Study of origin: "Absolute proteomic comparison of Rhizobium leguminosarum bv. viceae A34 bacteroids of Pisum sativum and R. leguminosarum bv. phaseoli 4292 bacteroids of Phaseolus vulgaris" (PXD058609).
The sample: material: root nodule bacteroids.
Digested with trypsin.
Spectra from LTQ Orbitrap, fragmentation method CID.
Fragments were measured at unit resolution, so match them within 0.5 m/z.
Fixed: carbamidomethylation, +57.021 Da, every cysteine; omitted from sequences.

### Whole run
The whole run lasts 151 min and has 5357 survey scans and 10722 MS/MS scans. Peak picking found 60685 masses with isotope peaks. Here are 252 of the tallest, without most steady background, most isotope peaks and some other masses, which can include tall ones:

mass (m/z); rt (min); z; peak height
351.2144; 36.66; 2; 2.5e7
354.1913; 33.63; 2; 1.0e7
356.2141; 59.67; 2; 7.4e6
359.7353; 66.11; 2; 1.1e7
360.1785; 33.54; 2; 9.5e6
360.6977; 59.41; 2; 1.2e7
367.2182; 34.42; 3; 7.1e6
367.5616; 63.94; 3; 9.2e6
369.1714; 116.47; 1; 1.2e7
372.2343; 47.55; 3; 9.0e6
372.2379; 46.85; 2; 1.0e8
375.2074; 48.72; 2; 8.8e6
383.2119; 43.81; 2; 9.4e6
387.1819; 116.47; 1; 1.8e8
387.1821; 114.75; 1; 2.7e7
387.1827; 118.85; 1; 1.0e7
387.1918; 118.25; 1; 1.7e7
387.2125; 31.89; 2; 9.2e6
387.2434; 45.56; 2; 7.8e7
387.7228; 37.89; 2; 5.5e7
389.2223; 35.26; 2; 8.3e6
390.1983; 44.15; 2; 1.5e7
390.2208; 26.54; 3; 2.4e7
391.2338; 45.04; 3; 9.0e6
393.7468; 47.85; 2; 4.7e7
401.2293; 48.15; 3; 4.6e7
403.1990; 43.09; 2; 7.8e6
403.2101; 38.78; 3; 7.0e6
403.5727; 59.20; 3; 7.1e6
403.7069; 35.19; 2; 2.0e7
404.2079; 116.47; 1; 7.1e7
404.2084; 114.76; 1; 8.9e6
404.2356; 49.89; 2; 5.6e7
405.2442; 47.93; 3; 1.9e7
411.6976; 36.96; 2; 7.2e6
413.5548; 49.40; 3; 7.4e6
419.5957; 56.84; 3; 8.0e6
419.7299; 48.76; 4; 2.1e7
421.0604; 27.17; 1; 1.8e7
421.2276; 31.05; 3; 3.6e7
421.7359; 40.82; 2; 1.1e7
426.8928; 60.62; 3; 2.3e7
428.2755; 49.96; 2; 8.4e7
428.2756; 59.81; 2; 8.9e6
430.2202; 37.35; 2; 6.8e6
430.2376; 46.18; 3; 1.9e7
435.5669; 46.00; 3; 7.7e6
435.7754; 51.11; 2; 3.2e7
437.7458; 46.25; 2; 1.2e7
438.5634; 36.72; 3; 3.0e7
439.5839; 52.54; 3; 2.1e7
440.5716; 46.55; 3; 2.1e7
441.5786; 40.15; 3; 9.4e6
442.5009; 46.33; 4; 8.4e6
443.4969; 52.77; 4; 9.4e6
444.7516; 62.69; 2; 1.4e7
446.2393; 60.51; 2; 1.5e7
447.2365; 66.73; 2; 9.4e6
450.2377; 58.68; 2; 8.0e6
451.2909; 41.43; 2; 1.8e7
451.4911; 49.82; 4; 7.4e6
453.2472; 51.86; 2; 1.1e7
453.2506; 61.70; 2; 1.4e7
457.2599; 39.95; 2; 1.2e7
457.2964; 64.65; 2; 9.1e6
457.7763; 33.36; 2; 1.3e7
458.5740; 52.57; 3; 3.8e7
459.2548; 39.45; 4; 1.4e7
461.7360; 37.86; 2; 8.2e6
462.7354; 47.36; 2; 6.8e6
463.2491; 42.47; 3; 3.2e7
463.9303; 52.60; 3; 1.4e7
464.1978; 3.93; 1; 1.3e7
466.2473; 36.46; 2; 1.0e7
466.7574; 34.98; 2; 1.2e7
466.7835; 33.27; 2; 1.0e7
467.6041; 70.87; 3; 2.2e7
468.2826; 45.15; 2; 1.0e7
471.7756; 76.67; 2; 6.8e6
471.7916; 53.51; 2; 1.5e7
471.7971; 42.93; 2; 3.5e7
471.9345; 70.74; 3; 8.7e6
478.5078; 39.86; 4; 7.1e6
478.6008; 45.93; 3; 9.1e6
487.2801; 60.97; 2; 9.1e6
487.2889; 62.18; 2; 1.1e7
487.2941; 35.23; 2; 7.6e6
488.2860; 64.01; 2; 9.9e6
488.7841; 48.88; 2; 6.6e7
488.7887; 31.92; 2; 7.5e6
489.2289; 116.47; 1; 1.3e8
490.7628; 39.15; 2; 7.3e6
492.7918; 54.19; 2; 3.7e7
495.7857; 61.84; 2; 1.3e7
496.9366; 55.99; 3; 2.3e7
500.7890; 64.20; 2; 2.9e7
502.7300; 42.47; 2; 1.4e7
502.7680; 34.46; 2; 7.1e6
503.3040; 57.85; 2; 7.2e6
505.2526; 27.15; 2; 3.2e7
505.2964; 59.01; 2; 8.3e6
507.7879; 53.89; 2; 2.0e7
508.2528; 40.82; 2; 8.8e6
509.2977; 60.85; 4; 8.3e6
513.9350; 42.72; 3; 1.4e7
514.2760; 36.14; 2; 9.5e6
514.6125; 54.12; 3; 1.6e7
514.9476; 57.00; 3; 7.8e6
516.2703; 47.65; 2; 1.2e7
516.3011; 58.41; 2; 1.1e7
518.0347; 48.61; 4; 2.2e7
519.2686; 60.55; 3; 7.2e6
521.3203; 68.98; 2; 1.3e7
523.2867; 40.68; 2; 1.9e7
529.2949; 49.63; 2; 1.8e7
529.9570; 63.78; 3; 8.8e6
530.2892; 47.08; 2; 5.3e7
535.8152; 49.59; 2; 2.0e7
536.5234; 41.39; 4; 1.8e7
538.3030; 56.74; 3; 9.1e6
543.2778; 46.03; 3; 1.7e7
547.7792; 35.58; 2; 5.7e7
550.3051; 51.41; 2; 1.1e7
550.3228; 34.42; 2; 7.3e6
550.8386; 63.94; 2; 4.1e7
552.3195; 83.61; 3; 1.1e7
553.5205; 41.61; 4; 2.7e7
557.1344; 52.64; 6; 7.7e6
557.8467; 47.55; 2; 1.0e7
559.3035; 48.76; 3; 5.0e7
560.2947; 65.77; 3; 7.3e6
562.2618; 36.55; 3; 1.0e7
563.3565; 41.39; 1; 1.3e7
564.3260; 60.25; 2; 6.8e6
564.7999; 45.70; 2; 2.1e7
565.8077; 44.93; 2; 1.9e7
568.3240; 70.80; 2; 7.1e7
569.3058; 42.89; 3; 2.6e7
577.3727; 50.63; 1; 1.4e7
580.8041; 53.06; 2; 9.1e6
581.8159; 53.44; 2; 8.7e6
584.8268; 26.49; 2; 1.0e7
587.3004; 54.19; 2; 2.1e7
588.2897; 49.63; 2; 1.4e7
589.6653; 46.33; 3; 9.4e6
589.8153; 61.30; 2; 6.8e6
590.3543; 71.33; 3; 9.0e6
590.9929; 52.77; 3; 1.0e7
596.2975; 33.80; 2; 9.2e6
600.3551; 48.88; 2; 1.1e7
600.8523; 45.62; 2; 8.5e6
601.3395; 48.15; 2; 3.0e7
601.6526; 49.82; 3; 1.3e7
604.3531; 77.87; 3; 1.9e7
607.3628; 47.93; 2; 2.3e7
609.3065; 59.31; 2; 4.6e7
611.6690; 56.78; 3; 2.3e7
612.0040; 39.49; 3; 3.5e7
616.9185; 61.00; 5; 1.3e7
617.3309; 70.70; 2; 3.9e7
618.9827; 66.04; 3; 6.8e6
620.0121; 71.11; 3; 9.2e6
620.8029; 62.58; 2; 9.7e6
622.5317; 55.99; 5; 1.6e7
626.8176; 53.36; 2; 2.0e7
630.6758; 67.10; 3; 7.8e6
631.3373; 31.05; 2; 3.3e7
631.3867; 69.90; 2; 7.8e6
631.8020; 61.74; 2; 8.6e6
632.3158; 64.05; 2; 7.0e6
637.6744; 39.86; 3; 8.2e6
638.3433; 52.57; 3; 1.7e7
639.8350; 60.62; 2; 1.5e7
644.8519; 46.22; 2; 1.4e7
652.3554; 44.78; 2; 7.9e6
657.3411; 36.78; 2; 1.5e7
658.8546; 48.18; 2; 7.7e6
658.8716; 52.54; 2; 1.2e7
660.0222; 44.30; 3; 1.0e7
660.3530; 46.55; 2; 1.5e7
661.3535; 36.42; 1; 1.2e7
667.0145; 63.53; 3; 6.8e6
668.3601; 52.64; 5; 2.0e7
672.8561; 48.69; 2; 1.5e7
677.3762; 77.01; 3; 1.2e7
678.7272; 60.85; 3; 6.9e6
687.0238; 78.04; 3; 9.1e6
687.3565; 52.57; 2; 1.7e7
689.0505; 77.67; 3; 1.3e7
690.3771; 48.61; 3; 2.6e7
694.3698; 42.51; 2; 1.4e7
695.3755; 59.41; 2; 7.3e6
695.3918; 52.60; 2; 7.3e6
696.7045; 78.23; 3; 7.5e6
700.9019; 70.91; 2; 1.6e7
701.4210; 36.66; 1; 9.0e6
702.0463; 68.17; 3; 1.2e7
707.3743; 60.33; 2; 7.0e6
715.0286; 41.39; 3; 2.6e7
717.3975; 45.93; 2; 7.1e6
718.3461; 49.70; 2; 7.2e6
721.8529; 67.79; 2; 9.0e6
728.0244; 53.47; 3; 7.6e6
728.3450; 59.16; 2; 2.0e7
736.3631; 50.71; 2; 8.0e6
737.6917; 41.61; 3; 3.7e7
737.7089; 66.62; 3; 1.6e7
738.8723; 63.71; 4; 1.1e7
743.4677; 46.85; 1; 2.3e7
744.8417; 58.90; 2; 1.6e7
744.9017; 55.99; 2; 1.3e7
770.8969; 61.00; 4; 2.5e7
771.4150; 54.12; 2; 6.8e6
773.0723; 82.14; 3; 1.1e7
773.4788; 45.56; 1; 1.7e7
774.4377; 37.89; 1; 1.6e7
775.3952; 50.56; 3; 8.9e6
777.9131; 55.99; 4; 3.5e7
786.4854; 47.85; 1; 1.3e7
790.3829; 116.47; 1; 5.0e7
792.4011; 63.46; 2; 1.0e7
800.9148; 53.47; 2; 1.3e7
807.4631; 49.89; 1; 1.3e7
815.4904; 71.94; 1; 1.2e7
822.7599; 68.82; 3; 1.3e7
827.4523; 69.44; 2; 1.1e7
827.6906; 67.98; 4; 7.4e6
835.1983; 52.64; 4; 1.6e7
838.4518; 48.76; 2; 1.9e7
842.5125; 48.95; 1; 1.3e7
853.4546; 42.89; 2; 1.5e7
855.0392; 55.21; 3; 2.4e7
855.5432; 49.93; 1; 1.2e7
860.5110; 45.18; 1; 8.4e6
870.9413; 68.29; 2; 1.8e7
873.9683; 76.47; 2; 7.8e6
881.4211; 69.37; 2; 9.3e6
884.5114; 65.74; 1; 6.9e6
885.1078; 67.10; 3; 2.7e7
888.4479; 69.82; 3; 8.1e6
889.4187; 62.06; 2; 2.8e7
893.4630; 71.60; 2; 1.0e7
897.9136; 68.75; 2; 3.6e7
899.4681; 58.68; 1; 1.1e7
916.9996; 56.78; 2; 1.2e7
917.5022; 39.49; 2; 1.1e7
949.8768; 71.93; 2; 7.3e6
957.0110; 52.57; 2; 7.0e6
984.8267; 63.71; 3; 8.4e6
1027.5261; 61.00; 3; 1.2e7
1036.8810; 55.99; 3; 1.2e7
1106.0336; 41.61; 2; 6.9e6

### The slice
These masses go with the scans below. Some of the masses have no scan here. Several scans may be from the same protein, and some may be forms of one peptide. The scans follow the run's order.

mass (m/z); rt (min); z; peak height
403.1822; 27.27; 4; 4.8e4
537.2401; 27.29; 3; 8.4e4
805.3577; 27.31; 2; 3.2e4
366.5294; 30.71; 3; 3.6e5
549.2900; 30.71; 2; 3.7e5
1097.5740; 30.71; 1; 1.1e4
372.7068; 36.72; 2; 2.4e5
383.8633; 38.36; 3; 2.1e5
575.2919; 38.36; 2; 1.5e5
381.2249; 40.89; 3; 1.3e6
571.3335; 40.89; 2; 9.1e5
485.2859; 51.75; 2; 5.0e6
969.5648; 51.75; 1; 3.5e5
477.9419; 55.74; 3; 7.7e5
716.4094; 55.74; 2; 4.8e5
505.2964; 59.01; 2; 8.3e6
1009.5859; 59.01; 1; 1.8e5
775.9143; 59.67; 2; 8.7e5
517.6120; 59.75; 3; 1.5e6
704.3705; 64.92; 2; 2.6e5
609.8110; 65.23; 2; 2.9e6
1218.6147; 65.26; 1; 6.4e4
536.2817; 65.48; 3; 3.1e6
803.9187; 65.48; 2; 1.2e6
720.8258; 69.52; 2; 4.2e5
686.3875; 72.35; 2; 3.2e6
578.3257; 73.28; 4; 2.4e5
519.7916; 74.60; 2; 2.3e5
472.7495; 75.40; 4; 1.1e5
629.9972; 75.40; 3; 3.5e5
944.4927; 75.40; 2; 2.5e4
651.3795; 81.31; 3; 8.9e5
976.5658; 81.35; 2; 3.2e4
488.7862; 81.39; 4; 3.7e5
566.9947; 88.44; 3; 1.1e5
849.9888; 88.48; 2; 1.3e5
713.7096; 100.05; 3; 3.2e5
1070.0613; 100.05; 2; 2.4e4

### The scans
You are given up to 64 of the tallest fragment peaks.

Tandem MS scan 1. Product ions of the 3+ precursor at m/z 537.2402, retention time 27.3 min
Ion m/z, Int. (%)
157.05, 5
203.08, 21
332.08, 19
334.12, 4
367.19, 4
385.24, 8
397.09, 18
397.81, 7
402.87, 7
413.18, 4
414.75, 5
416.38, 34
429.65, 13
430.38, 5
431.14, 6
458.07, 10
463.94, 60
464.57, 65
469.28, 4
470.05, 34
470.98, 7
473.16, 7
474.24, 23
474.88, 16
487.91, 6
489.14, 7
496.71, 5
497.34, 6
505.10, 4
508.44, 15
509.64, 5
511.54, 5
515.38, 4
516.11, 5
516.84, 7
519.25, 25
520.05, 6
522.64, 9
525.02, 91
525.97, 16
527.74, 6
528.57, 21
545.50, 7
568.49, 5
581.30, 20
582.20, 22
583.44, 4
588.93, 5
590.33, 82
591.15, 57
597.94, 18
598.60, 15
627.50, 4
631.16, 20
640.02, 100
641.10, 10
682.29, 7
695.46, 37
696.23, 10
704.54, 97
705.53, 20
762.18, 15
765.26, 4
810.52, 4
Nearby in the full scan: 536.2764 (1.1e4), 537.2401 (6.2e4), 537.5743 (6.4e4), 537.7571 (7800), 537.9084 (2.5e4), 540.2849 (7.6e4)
Fragment assignments: 416.38 (y4); 682.29 (y6 +HE); 810.52 (y7 +Q); 474.24 (y8++ +H); 525.02 (y9++ +T); 590.33 (y10++ +M); 640.02 (y11++ +V); 704.54 (y12++ +E); 470.05 (y12+++); 762.18 (y13++ +D); 508.44 (y13+++); 203.08 (b2 +SD); 332.08 (b3 +E); 431.14 (b4 +V); 464.57 (b8++); 597.94 (b10++ +HE); 581.30 (y10-H2O++); 413.18 (b4-H2O)
Call: SDEVMTHQHESGPR
Confidence in the match: 0.99
From: Cytochrome P450 (GGE66_006429, A0A7X0DW49)

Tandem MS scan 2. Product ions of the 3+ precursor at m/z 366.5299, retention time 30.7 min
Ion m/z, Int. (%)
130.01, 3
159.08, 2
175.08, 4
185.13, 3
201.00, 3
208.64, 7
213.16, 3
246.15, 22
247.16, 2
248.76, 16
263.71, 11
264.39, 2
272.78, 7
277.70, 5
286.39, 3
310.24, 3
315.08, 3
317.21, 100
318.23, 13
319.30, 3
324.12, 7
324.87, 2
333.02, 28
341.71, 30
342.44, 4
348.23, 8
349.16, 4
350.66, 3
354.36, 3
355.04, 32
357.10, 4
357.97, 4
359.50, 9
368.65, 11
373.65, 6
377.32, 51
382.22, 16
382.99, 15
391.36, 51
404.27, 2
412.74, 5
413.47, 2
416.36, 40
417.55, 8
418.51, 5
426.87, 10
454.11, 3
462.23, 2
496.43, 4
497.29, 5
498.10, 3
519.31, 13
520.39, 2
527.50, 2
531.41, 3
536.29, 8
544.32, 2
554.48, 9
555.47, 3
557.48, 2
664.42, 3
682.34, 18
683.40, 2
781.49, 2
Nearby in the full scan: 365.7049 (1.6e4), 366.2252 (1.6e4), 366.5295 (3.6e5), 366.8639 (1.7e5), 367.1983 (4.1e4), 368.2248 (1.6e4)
Fragment assignments: 246.15 (y2 +AR); 317.21 (y3 +A); 416.36 (y4 +V); 544.32 (y5 +Q); 272.78 (y5++); 213.16 (b4++); 277.70 (b5++ +E); 682.34 (b6 +Q); 341.71 (b6++); 781.49 (b7 +V); 391.36 (b7++); 426.87 (b8++ +A); 536.29 (b5-H2O); 382.22 (b7-H2O++); 417.55 (y4 isotope); 683.40 (b6 isotope)
Call: SSHIEQVAAR
Confidence in the match: 0.99
From: Cobaltochelatase subunit CobS (GGI64_003585, A0A7Z0E032)

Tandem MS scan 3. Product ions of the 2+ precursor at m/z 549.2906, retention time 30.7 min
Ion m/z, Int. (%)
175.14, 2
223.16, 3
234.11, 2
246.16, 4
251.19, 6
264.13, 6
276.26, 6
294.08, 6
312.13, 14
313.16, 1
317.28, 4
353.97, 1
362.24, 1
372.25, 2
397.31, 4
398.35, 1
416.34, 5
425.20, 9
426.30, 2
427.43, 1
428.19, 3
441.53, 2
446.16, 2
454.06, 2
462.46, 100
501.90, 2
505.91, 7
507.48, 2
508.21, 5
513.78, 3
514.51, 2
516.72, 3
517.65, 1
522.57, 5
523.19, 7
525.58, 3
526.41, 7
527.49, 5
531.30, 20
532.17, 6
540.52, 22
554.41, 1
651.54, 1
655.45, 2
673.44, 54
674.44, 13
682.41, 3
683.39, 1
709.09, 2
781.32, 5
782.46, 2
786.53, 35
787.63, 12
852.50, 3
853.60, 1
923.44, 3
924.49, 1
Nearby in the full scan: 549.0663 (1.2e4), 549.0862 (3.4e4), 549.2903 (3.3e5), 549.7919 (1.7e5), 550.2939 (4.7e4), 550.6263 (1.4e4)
The same neutral mass as scan 2, in a different charge state and at about the same time. The peaks in common include that scan's b6, b7, y2, y3 and y4.
Fragment assignments: 246.16 (y2 +AR); 317.28 (y3 +A); 416.34 (y4 +V); 673.44 (y6 +EQ); 786.53 (y7 +I); 505.91 (y9++ +SH); 312.13 (b3 +SSH); 425.20 (b4 +I); 682.41 (b6 +EQ); 781.32 (b7 +V); 852.50 (b8 +A); 655.45 (y6-H2O); 294.08 (b3-H2O); 397.31 (a4); 462.46 (y8++ or b9++); 540.52 (precursor-H2O++); 426.30 (b4 isotope); 674.44 (y6 isotope); 683.39 (b6 isotope); 782.46 (b7 isotope); 787.63 (y7 isotope); 853.60 (b8 isotope)
Call: SSHIEQVAAR
Confidence in the match: 0.99
From: Cobaltochelatase subunit CobS (GGI64_003585, A0A7Z0E032)

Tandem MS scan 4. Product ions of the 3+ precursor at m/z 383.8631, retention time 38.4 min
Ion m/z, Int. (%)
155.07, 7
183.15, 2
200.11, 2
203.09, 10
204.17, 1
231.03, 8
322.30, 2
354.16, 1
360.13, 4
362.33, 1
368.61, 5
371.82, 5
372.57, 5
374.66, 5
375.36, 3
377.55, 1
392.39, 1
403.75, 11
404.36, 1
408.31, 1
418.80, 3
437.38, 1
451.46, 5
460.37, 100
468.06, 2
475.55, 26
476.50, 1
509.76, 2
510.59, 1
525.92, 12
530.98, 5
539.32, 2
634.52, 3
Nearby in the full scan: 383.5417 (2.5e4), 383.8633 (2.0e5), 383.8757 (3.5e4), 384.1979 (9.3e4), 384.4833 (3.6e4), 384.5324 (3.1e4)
Fragment assignments: 360.13 (y7++); 403.75 (y8++ +S); 460.37 (y9++ +I); 525.92 (y10++ +M); 231.03 (b2 +VM); 203.09 (a2)
Call: VMISGYHGTGK
Confidence in the match: 0.99
From: Cobaltochelatase subunit CobS (GGI64_003585, A0A7Z0E032)

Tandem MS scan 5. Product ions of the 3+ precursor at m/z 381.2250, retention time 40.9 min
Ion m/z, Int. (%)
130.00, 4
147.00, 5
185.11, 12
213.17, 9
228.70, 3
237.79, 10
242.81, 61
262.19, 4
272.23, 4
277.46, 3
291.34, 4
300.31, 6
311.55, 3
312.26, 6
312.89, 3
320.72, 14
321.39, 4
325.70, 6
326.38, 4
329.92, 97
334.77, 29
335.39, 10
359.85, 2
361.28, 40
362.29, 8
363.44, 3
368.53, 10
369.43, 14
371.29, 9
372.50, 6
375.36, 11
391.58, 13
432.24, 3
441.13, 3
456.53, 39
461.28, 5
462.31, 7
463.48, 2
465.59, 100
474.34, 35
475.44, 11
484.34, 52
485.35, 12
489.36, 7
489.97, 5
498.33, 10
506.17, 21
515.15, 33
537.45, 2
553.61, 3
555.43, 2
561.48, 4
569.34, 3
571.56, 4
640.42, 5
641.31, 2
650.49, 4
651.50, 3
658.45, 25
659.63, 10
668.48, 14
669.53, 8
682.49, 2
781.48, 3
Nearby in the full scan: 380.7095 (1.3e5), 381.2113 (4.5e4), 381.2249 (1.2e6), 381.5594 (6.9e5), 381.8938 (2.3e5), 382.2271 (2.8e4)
Fragment assignments: 262.19 (y2 +DK); 361.28 (y3 +V); 474.34 (y4 +L); 237.79 (y4++); 561.48 (y5 +S); 658.45 (y6 +P); 329.92 (y6++); 465.59 (y8++ +RD); 515.15 (y9++ +V); 213.17 (b2 +LV); 369.43 (b3 +R); 484.34 (b4 +D); 242.81 (b4++); 291.34 (b5++ +P); 668.48 (b6 +S); 334.77 (b6++); 781.48 (b7 +L); 391.58 (b7++); 498.33 (b9++ +VD); 320.72 (y6-H2O++); 185.11 (b3++ or a2); 375.36 (precursor-H2O+++); 362.29 (y3 isotope); 475.44 (y4 isotope); 485.35 (b4 isotope); 659.63 (y6 isotope); 669.53 (b6 isotope)
Call: LVRDPSLVDK
Confidence in the match: 0.99
From: Cytochrome P450 (GGE66_006429, A0A7X0DW49)

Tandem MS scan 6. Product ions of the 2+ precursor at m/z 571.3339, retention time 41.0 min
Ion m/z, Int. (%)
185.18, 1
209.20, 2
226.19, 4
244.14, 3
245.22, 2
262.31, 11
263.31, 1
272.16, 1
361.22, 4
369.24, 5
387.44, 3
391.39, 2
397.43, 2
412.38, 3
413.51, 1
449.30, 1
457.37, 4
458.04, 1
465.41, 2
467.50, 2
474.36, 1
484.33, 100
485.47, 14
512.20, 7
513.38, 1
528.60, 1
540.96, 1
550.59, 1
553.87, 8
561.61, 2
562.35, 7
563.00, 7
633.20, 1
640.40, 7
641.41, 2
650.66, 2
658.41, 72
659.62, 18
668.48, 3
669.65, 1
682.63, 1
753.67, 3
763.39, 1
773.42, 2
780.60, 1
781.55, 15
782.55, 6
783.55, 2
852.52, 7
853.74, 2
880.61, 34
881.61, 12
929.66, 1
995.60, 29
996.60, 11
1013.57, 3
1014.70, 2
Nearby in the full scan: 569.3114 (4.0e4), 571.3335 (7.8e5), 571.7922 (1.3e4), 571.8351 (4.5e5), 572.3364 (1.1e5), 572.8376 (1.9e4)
Same neutral mass as scan 5, in a different charge state and at about the same time. Recurring here: scan 5's b3, b4, b6, b7, y2, y3, y4 and y6.
Fragment assignments: 262.31 (y2 +DK); 361.22 (y3 +V); 474.36 (y4 +L); 658.41 (y6 +PS); 387.44 (y7++ +D); 369.24 (b3 +LVR); 484.33 (b4 +D); 668.48 (b6 +PS); 781.55 (b7 +L); 880.61 (b8 +V); 995.60 (b9 +D); 244.14 (y2-H2O); 457.37 (y4-NH3); 852.52 (a8); 562.35 (precursor-H2O++); 485.47 (b4 isotope); 669.65 (b6 isotope); 782.55 (b7 isotope); 881.61 (b8 isotope); 996.60 (b9 isotope)
Call: LVRDPSLVDK
Confidence in the match: 0.99
From: Cytochrome P450 (GGE66_006429, A0A7X0DW49)

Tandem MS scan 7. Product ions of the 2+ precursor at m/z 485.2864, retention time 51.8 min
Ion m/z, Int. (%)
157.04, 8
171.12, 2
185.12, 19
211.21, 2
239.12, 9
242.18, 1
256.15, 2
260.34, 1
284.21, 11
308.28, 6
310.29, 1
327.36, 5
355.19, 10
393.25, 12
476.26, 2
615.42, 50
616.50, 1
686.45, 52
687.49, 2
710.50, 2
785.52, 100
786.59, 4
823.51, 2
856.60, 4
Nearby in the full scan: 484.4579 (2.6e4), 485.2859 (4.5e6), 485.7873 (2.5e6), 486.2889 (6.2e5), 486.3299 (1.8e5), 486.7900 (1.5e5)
Fragment assignments: 260.34 (y2 +LK); 615.42 (y5 +PEE); 308.28 (y5++); 686.45 (y6 +A); 785.52 (y7 +V); 393.25 (y7++); 856.60 (y8 +A); 185.12 (b2 +LA); 284.21 (b3 +V); 355.19 (b4 +A); 710.50 (b7 +PEE); 823.51 (b8 +L); 157.04 (a2); 327.36 (a4); 476.26 (precursor-H2O++); 616.50 (y5 isotope); 687.49 (y6 isotope); 786.59 (y7 isotope)
Call: LAVAPEELK
Confidence in the match: 0.99
From: Cytochrome P450 (GGE66_006429, A0A7X0DW49)

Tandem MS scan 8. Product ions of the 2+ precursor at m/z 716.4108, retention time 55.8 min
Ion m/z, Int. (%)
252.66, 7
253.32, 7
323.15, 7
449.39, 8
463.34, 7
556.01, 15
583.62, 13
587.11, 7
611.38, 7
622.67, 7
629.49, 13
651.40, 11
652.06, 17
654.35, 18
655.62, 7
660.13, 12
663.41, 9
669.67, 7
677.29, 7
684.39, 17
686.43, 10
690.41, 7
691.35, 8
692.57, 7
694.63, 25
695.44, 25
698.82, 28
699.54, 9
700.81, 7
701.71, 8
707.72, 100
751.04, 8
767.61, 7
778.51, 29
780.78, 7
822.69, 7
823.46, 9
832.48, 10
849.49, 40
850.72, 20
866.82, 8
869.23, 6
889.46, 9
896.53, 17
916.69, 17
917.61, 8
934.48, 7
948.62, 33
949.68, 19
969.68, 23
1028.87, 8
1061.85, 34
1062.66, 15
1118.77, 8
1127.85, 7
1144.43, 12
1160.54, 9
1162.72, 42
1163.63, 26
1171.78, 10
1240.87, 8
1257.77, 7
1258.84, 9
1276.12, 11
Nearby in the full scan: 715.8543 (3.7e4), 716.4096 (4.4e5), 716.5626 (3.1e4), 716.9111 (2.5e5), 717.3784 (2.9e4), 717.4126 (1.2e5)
Fragment assignments: 463.34 (y4); 778.51 (y7 +PAF); 849.49 (y8 +A); 948.62 (y9 +V); 1061.85 (y10 +I); 1162.72 (y11 +T); 660.13 (y12++ +R); 583.62 (b5); 822.69 (b8 +APA); 969.68 (b9 +F); 1257.77 (b12 +SNS); 629.49 (b12++); 663.41 (y6-H2O); 832.48 (y8-NH3); 253.32 (b2-NH3); 1240.87 (b12-NH3); 707.72 (precursor-H2O++); 949.68 (y9 isotope); 1062.66 (y10 isotope); 1163.63 (y11 isotope)
Call: LRTIVAPAFSNSR
Confidence in the match: 0.99
From: Cytochrome P450 (GGE66_006429, A0A7X0DW49)

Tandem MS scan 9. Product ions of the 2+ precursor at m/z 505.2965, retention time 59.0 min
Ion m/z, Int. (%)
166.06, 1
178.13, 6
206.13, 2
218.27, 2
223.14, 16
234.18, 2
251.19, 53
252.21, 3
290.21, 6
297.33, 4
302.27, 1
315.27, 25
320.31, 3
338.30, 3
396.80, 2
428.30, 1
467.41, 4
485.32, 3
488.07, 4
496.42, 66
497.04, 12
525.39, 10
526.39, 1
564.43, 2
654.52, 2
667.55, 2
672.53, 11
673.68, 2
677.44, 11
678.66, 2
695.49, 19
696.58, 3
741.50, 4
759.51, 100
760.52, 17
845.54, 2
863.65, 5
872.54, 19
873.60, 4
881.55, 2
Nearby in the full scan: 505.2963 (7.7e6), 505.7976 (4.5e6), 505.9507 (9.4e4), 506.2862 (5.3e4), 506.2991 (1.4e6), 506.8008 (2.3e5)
Fragment assignments: 315.27 (y3 +PAK); 525.39 (y5 +PL); 672.53 (y6 +F); 759.51 (y7 +S); 872.54 (y8 +L); 251.19 (b2 +HL); 338.30 (b3 +S); 485.32 (b4 +F); 695.49 (b6 +PL); 863.65 (b8 +PA); 297.33 (y3-H2O); 741.50 (y7-H2O); 320.31 (b3-H2O); 467.41 (b4-H2O); 677.44 (b6-H2O); 845.54 (b8-H2O); 223.14 (a2); 496.42 (precursor-H2O++); 526.39 (y5 isotope); 673.68 (y6 isotope); 696.58 (b6 isotope); 760.52 (y7 isotope); 873.60 (y8 isotope)
Call: HLSFPLPAK
Confidence in the match: 0.99
From: Cytochrome P450 (GGE66_006429, A0A7X0DW49)

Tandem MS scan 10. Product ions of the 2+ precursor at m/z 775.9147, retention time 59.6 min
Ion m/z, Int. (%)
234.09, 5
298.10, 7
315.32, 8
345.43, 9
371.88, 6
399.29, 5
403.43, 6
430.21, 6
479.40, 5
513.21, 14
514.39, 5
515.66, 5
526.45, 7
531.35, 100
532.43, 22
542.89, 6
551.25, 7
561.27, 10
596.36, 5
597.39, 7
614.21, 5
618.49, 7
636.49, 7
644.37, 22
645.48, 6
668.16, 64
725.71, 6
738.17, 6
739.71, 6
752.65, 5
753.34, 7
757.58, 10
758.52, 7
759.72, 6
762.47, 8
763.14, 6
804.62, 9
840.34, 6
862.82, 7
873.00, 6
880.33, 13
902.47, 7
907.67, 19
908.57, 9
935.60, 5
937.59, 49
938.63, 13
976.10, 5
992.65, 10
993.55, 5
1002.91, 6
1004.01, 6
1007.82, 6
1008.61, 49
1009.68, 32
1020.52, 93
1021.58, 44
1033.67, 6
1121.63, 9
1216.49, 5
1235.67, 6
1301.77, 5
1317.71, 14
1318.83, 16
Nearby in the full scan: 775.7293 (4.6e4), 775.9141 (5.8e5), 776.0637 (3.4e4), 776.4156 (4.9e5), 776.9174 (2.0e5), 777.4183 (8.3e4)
Fragment assignments: 234.09 (y2 +SK); 531.35 (y5 +PAE); 644.37 (y6 +I); 880.33 (y8 +VH); 937.59 (y9 +G); 1008.61 (y10 +A); 1121.63 (y11 +I); 561.27 (y11++); 1235.67 (y12 +N); 618.49 (y12++); 668.16 (y13++ +V); 430.21 (b4); 614.21 (b6 +IA); 907.67 (b9 +GVH); 1020.52 (b10 +I); 1317.71 (b13 +PAE); 513.21 (y5-H2O); 298.10 (b3-H2O); 596.36 (b6-H2O); 597.39 (b6-NH3); 753.34 (b8-NH3); 992.65 (a10); 514.39 (y5-H2O isotope); 532.43 (y5 isotope); 645.48 (y6 isotope); 908.57 (b9 isotope); 938.63 (y9 isotope); 1009.68 (y10 isotope); 1021.58 (b10 isotope)
Call: TDVNIAGVHIPAESK
Confidence in the match: 0.99
From: Cytochrome P450 (GGE66_006429, A0A7X0DW49)

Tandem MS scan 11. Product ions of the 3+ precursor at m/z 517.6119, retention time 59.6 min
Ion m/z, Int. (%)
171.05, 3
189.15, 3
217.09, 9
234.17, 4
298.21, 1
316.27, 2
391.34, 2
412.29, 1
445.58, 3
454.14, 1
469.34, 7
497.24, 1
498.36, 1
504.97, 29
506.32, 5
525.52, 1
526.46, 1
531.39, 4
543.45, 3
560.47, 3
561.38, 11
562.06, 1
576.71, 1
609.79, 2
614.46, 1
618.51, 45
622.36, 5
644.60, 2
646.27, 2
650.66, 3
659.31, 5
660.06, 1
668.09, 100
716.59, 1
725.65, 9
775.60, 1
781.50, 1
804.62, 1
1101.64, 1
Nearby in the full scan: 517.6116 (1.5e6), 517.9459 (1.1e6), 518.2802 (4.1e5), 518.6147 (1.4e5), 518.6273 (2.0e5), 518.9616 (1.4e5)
The same neutral mass as scan 10, in a different charge state and at about the same time. Recurring here: that scan's y2, y5, y11++, y12++ and y13++.
Fragment assignments: 234.17 (y2 +SK); 531.39 (y5 +PAE); 781.50 (y7 +HI); 469.34 (y9++ +GV); 504.97 (y10++ +A); 561.38 (y11++ +I); 618.51 (y12++ +N); 668.09 (y13++ +V); 725.65 (y14++ +D); 217.09 (b2 +TD); 543.45 (b5 +VNI); 650.66 (b13-H2O++); 189.15 (a2)
Call: TDVNIAGVHIPAESK
Confidence in the match: 0.99
From: Cytochrome P450 (GGE66_006429, A0A7X0DW49)

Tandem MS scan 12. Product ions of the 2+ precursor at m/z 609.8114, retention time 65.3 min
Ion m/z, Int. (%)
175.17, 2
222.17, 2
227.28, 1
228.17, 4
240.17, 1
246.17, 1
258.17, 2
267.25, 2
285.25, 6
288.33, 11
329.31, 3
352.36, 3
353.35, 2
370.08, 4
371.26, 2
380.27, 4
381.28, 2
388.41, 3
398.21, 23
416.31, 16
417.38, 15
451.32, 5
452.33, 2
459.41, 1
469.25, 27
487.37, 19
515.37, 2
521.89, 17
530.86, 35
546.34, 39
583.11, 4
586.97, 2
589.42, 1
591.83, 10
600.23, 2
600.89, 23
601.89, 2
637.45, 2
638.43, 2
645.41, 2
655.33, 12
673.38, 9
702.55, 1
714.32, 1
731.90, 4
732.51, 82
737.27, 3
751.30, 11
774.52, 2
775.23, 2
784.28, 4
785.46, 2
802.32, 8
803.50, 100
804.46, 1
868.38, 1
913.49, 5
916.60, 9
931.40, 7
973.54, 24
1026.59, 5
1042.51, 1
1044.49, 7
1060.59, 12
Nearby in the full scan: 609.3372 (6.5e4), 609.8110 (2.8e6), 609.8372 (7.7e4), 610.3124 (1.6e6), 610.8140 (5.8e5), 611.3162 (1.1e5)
Fragment assignments: 288.33 (y2 +LR); 546.34 (y4 +EE); 732.51 (y5 +W); 803.50 (y6 +A); 916.60 (y7 +L); 973.54 (y8 +G); 1060.59 (y9 +S); 530.86 (y9++); 416.31 (b5); 487.37 (b6 +A); 673.38 (b7 +W); 802.32 (b8 +E); 931.40 (b9 +E); 1044.49 (b10 +L); 521.89 (y9-H2O++); 228.17 (b3-H2O); 285.25 (b4-H2O); 398.21 (b5-H2O); 469.25 (b6-H2O); 655.33 (b7-H2O); 913.49 (b9-H2O); 1026.59 (b10-H2O); 600.89 (precursor-H2O++); 804.46 (y6 isotope)
Call: SASGLAWEELR
Confidence in the match: 0.99
From: Cytochrome P450 (GGE66_006429, A0A7X0DW49)

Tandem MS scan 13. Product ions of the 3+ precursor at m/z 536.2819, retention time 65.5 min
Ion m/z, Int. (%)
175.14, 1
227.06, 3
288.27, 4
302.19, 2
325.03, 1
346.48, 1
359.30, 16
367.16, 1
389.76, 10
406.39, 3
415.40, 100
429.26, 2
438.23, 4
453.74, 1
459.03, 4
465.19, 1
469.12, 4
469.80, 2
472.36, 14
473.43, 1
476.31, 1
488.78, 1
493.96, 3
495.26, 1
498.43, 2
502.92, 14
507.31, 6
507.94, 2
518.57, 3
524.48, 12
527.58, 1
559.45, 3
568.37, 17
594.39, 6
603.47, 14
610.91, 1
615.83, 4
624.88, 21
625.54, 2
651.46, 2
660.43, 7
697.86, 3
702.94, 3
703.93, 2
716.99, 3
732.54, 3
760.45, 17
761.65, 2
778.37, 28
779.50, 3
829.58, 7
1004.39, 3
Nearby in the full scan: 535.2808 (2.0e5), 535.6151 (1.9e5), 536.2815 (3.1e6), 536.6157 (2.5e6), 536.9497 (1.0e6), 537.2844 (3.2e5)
Fragment assignments: 288.27 (y2 +LR); 359.30 (y3 +A); 472.36 (y4 +L); 603.47 (y5 +M); 732.54 (y6 +E); 829.58 (y7 +P); 415.40 (y7++); 507.31 (y9++ +PS); 594.39 (b5); 778.37 (b7 +PS); 389.76 (b7++); 438.23 (b8++ +P); 502.92 (b9++ +E); 568.37 (b10++ +M); 624.88 (b11++ +L); 660.43 (b12++ +A); 716.99 (b13++ +L); 406.39 (y7-H2O++); 760.45 (b7-H2O); 493.96 (b9-H2O++); 559.45 (b10-H2O++); 615.83 (b11-H2O++); 651.46 (b12-H2O++); 473.43 (y4 isotope); 761.65 (b7-H2O isotope); 779.50 (b7 isotope)
Call: VDHIEPSPEMLALR
Confidence in the match: 0.99
From: Cytochrome P450 (GGE66_006429, A0A7X0DW49)

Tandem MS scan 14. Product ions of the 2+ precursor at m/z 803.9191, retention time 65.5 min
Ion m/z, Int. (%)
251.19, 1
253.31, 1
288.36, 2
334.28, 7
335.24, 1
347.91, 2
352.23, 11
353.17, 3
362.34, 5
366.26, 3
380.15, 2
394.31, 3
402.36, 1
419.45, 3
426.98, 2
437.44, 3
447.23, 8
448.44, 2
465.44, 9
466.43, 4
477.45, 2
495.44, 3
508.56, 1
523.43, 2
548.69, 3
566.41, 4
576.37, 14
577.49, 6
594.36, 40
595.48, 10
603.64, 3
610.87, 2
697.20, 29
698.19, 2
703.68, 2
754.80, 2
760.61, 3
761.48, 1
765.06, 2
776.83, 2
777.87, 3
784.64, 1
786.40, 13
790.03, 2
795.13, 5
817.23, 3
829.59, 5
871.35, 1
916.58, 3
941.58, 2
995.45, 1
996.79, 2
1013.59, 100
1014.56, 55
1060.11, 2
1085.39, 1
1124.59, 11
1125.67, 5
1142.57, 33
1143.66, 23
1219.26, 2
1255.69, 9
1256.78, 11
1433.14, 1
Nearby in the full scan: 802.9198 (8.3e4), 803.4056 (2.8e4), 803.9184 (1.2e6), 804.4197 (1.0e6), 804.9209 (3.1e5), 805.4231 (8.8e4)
The same neutral mass as scan 13, at another charge and at about the same time. Shared peaks include scan 13's b5, y2 and y7.
Fragment assignments: 288.36 (y2 +LR); 829.59 (y7); 916.58 (y8 +S); 1013.59 (y9 +P); 1142.57 (y10 +E); 1255.69 (y11 +I); 697.20 (y12++ +H); 352.23 (b3 +VDH); 465.44 (b4 +I); 594.36 (b5 +E); 1124.59 (y10-H2O); 334.28 (b3-H2O); 447.23 (b4-H2O); 576.37 (b5-H2O); 437.44 (a4); 566.41 (a5); 795.13 (precursor-H2O++); 353.17 (b3 isotope); 577.49 (b5-H2O isotope); 595.48 (b5 isotope); 1014.56 (y9 isotope); 1143.66 (y10 isotope)
Call: VDHIEPSPEMLALR
Confidence in the match: 0.99
From: Cytochrome P450 (GGE66_006429, A0A7X0DW49)

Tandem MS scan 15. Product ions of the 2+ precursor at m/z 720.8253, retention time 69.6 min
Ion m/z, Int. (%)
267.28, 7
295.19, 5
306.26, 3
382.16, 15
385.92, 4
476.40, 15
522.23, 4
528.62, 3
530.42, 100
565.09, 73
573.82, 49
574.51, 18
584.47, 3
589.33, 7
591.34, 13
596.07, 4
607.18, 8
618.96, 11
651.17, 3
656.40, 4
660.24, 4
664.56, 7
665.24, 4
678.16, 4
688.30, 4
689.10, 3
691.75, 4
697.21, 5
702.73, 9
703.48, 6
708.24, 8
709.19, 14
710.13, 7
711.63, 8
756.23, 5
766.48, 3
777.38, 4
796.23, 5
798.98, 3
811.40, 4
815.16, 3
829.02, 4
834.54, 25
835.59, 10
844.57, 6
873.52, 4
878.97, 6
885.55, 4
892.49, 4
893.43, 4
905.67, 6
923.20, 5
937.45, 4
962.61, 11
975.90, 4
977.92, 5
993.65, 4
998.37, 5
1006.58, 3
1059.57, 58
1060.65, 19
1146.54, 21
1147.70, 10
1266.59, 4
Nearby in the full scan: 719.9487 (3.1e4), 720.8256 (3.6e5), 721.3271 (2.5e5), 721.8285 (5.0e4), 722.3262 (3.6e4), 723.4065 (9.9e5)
Fragment assignments: 306.26 (y2 +MR); 476.40 (y4 +GI); 591.34 (y5 +D); 777.38 (y6 +W); 834.54 (y7 +G); 962.61 (y9 +GA); 1059.57 (y10 +P); 530.42 (y10++); 1146.54 (y11 +S); 573.82 (y11++); 295.19 (b2 +MY); 382.16 (b3 +S); 607.18 (b6 +PGA); 1266.59 (b12); 565.09 (y11-H2O++); 589.33 (b6-H2O); 267.28 (a2); 937.45 (a9); 835.59 (y7 isotope); 1060.65 (y10 isotope); 1147.70 (y11 isotope)
Call: MYSPGAGWDGIMR
Confidence in the match: 0.99
From: Cytochrome P450 (GGE66_006429, A0A7X0DW49)

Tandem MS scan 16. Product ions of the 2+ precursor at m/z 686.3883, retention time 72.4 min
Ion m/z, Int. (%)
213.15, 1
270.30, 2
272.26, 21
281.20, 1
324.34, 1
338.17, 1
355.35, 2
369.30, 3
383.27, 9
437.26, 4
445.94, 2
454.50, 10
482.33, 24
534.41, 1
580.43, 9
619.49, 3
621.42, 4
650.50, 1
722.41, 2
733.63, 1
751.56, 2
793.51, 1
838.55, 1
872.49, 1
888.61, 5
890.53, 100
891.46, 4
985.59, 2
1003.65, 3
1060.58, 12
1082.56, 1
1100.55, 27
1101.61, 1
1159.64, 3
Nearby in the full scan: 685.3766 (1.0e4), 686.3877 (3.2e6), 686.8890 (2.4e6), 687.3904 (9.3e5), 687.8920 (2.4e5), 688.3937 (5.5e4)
Fragment assignments: 272.26 (y2 +PR); 534.41 (y4 +FD); 621.42 (y5 +S); 722.41 (y6 +T); 890.53 (y8 +PA); 445.94 (y8++); 1003.65 (y9 +L); 1060.58 (y10 +G); 1159.64 (y11 +V); 580.43 (y11++); 369.30 (b4); 482.33 (b5 +L); 650.50 (b7 +PA); 751.56 (b8 +T); 838.55 (b9 +S); 1100.55 (b11 +FD); 872.49 (y8-H2O); 454.50 (a5); 891.46 (y8 isotope); 1101.61 (b11 isotope)
Call: VLVGLPATSFDPR
Confidence in the match: 0.99
From: Cytochrome P450 (GGE66_006429, A0A7X0DW49)

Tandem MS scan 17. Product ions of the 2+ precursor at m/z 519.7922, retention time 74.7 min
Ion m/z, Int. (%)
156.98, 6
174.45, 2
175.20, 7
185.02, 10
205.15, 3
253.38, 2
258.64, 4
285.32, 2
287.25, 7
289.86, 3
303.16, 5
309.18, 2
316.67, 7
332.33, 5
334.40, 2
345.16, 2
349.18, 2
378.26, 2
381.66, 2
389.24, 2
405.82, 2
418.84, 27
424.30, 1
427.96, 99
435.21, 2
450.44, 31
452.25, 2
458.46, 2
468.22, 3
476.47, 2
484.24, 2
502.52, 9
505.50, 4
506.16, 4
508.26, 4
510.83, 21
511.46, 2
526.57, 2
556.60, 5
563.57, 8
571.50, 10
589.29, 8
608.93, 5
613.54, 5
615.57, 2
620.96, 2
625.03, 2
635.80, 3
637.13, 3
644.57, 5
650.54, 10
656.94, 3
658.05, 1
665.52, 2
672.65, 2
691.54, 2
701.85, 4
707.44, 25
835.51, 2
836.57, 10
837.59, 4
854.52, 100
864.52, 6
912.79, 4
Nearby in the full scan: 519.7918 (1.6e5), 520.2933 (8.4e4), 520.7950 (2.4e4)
Fragment assignments: 175.20 (y1 +R); 303.16 (y2 +Q); 450.44 (y3 +F); 563.57 (y4 +I); 650.54 (y5 +S); 707.44 (y6 +G); 854.52 (y7 +F); 427.96 (y7++); 185.02 (b2 +AI); 332.33 (b3 +F); 389.24 (b4 +G); 589.29 (b6 +SI); 864.52 (b8 +FQ); 285.32 (y2-H2O); 418.84 (y7-H2O++); 571.50 (b6-H2O); 836.57 (y7-H2O or a8); 510.83 (precursor-H2O++)
Call: AIFGSIFQR
Confidence in the match: 0.99
From: Cytochrome P450 (GGE66_006429, A0A7X0DW49)

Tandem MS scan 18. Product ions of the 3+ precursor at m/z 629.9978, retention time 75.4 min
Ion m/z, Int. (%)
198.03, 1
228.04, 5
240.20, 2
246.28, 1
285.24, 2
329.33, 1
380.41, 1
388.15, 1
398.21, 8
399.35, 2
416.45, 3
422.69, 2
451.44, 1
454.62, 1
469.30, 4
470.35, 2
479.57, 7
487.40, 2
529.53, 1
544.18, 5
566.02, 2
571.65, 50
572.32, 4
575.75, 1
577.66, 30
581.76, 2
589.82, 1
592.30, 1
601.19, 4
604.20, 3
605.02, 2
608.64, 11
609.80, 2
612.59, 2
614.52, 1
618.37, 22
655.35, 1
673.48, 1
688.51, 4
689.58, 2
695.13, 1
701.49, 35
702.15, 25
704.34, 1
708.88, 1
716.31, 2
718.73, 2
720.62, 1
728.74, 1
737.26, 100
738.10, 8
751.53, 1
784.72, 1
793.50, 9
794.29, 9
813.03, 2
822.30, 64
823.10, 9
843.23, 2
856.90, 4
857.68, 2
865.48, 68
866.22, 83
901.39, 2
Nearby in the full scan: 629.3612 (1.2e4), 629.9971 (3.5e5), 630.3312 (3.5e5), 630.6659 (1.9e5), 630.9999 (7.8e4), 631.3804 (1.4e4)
Compared with scan 12, the neutral mass is about 669.36 Da heavier. The peaks in common include scan 12's b5 and b6. Shifted by that mass, divided by the ion's charge: scan 12's y9++ to 865.48 (y15++ here).
Fragment assignments: 688.51 (y6); 479.57 (y8++ +LR); 544.18 (y9++ +E); 608.64 (y10++ +E); 701.49 (y11++ +W); 737.26 (y12++ +A); 793.50 (y13++ +L); 822.30 (y14++ +G); 865.48 (y15++ +S); 577.66 (y15+++); 416.45 (b5); 487.40 (b6 +A); 813.03 (y14-H2O++); 398.21 (b5-H2O); 469.30 (b6-H2O); 399.35 (b5-H2O isotope); 470.35 (b6-H2O isotope); 689.58 (y6 isotope)
Call: SASGLAWEELRAYIHGK
Confidence in the match: 0.99
From: Cytochrome P450 (GGE66_006429, A0A7X0DW49)

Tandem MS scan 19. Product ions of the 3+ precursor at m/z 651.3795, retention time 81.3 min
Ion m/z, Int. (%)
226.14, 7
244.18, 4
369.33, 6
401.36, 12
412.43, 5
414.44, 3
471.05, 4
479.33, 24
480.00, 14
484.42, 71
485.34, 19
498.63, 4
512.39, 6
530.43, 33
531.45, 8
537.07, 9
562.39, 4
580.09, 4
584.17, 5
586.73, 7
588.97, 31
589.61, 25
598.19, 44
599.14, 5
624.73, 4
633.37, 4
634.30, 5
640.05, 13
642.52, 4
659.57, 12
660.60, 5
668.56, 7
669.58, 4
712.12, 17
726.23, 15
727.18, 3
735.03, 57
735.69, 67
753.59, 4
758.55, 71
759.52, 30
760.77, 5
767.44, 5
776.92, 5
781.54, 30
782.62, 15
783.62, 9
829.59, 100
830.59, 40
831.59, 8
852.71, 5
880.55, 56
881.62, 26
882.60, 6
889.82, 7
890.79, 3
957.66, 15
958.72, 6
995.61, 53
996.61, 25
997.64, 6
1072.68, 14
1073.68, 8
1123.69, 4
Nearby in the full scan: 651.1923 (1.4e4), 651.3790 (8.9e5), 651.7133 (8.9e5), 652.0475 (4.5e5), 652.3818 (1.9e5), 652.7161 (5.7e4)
Compared with scan 6, the neutral mass is about 810.46 Da heavier. Shared peaks include that scan's b3, b4, b6, b7 and b9. Moved by the same mass: scan 6's y2 to 1072.68 (y9 here).
Fragment assignments: 401.36 (y3 +ILR); 530.43 (y4 +E); 659.57 (y5 +E); 758.55 (y6 +V); 829.59 (y7 +A); 957.66 (y8 +K); 479.33 (y8++); 1072.68 (y9 +D); 537.07 (y9++); 735.03 (y13++); 369.33 (b3 +LVR); 484.42 (b4 +D); 668.56 (b6 +PS); 781.54 (b7 +L); 995.61 (b9 +VD); 1123.69 (b10 +K); 562.39 (b10++); 598.19 (b11++ +A); 712.12 (b13++ +VE); 889.82 (b16++ +EIL); 512.39 (y4-H2O); 642.52 (y5-NH3); 726.23 (y13-H2O++); 588.97 (b11-H2O++); 880.55 (b8 or b16-H2O++); 485.34 (b4 isotope); 531.45 (y4 isotope); 660.60 (y5 isotope); 759.52 (y6 isotope); 782.62 (b7 isotope); 830.59 (y7 isotope); 958.72 (y8 isotope); 996.61 (b9 isotope); 1073.68 (y9 isotope)
Call: LVRDPSLVDKAVEEILR
Confidence in the match: 0.99
From: Cytochrome P450 (GGE66_006429, A0A7X0DW49)

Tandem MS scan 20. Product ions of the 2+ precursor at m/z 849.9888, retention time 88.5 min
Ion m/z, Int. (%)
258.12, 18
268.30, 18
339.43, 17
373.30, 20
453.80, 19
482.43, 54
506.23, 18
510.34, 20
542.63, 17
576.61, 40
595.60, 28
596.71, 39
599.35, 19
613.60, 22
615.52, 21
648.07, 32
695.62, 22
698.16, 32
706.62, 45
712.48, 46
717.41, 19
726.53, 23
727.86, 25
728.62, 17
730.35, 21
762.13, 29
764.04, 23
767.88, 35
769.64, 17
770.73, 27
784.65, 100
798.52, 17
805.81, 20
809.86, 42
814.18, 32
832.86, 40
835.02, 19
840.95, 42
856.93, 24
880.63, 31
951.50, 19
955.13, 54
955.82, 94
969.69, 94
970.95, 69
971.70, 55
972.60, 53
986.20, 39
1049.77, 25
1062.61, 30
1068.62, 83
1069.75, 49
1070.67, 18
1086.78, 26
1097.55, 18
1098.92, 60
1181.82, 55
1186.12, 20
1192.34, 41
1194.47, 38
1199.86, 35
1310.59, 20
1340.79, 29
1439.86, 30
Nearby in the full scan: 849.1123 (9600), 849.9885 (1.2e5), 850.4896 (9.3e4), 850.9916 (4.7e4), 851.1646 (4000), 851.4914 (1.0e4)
Fragment assignments: 730.35 (y7); 971.70 (y9 +KL); 1086.78 (y10 +D); 1199.86 (y11 +I); 258.12 (b3 +SVA); 613.60 (b6 +ELI); 969.69 (b9 +DKL); 1097.55 (b10 +K); 1340.79 (b12 +NE); 706.62 (b13++ +A); 784.65 (b15++ +GV); 482.43 (b5-H2O); 595.60 (b6-H2O); 840.95 (precursor-H2O++)
Call: SVAELIDKLKNEAGVL
Confidence in the match: 0.99
From: Electron transfer flavoprotein subunit beta (A4U53_17435, A0A179BWN9)

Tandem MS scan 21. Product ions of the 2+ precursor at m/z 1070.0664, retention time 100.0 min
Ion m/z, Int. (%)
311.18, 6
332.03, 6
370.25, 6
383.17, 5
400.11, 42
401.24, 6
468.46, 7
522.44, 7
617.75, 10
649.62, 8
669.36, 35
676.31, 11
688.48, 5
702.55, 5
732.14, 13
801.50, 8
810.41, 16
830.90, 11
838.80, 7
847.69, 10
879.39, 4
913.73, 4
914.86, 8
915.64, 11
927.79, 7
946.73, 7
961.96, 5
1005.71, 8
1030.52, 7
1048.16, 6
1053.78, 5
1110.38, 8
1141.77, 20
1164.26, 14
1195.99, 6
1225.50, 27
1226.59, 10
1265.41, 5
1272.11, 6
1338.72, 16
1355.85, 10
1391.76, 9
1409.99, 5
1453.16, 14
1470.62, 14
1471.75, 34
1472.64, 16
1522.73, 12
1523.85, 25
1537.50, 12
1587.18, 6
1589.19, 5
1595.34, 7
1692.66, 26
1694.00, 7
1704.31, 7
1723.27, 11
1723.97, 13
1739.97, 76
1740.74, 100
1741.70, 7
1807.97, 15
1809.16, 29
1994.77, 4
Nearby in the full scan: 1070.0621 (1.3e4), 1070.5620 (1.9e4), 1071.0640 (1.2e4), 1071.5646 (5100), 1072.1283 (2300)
Fragment assignments: 332.03 (y3 +QGK); 688.48 (y7); 801.50 (y8 +L); 1470.62 (y14); 1739.97 (y17 +PGD); 927.79 (y18++ +D); 400.11 (b3 +RQD); 669.36 (b6 +PGD); 1110.38 (b10); 1225.50 (b11 +D); 1522.73 (b14 +LLA); 1692.66 (b16 +AV); 1807.97 (b17 +D); 383.17 (b3-NH3); 879.39 (b8-NH3); 1338.72 (b12 or y13-H2O); 401.24 (b3 isotope); 1226.59 (b11 isotope)
Call: RQDPGDNLLTDLLAAVDQGK
Confidence in the match: 0.90
From: Cytochrome P450 (GGE66_006429, A0A7X0DW49)

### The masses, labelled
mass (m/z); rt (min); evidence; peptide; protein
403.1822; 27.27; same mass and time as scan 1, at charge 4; SDEVMTHQHESGPR; Cytochrome P450 (A0A7X0DW49)
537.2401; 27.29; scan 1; SDEVMTHQHESGPR; Cytochrome P450 (A0A7X0DW49)
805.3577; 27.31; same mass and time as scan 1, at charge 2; SDEVMTHQHESGPR; Cytochrome P450 (A0A7X0DW49)
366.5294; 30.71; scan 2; SSHIEQVAAR; Cobaltochelatase subunit CobS (A0A7Z0E032)
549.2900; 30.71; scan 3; SSHIEQVAAR; Cobaltochelatase subunit CobS (A0A7Z0E032)
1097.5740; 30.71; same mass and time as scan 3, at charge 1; SSHIEQVAAR; Cobaltochelatase subunit CobS (A0A7Z0E032)
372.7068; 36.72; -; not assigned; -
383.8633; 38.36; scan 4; VMISGYHGTGK; Cobaltochelatase subunit CobS (A0A7Z0E032)
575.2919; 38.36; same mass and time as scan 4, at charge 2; VMISGYHGTGK; Cobaltochelatase subunit CobS (A0A7Z0E032)
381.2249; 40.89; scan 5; LVRDPSLVDK; Cytochrome P450 (A0A7X0DW49)
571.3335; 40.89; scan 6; LVRDPSLVDK; Cytochrome P450 (A0A7X0DW49)
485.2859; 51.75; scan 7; LAVAPEELK; Cytochrome P450 (A0A7X0DW49)
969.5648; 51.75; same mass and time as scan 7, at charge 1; LAVAPEELK; Cytochrome P450 (A0A7X0DW49)
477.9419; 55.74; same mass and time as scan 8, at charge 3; LRTIVAPAFSNSR; Cytochrome P450 (A0A7X0DW49)
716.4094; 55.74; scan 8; LRTIVAPAFSNSR; Cytochrome P450 (A0A7X0DW49)
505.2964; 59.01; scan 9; HLSFPLPAK; Cytochrome P450 (A0A7X0DW49)
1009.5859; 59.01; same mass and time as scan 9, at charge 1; HLSFPLPAK; Cytochrome P450 (A0A7X0DW49)
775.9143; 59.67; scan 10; TDVNIAGVHIPAESK; Cytochrome P450 (A0A7X0DW49)
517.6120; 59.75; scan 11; TDVNIAGVHIPAESK; Cytochrome P450 (A0A7X0DW49)
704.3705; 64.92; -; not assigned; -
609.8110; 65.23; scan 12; SASGLAWEELR; Cytochrome P450 (A0A7X0DW49)
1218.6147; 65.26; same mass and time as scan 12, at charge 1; SASGLAWEELR; Cytochrome P450 (A0A7X0DW49)
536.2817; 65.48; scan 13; VDHIEPSPEMLALR; Cytochrome P450 (A0A7X0DW49)
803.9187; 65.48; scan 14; VDHIEPSPEMLALR; Cytochrome P450 (A0A7X0DW49)
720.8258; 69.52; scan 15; MYSPGAGWDGIMR; Cytochrome P450 (A0A7X0DW49)
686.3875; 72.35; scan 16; VLVGLPATSFDPR; Cytochrome P450 (A0A7X0DW49)
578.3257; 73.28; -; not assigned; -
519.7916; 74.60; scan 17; AIFGSIFQR; Cytochrome P450 (A0A7X0DW49)
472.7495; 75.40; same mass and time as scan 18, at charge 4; SASGLAWEELRAYIHGK; Cytochrome P450 (A0A7X0DW49)
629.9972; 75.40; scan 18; SASGLAWEELRAYIHGK; Cytochrome P450 (A0A7X0DW49)
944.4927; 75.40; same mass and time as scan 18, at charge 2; SASGLAWEELRAYIHGK; Cytochrome P450 (A0A7X0DW49)
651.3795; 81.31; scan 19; LVRDPSLVDKAVEEILR; Cytochrome P450 (A0A7X0DW49)
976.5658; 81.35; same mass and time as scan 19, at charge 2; LVRDPSLVDKAVEEILR; Cytochrome P450 (A0A7X0DW49)
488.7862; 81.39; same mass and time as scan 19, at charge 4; LVRDPSLVDKAVEEILR; Cytochrome P450 (A0A7X0DW49)
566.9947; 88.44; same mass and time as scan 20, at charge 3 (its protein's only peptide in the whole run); SVAELIDKLKNEAGVL; Electron transfer flavoprotein subunit beta (A0A179BWN9) (rests on one peptide)
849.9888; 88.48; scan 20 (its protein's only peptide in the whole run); SVAELIDKLKNEAGVL; Electron transfer flavoprotein subunit beta (A0A179BWN9) (rests on one peptide)
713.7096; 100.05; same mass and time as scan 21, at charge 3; RQDPGDNLLTDLLAAVDQGK; Cytochrome P450 (A0A7X0DW49)
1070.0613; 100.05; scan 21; RQDPGDNLLTDLLAAVDQGK; Cytochrome P450 (A0A7X0DW49)

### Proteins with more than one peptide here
- Scans 1, 5, 6, 7, 8, 9, 10, 11, 12, 13, 14, 15, 16, 17, 18, 19 and 21: 14 peptides of Cytochrome P450 (GGE66_006429, A0A7X0DW49). These scans cover residues 14-27, 95-107, 138-146, 166-196, 201-220, 262-291, 295-322, 361-369 and 375-383 of its 426 residues.
- Scans 2, 3 and 4: 2 peptides of Cobaltochelatase subunit CobS (GGI64_003585, A0A7Z0E032). These scans cover residues 83-103 of its 346 residues.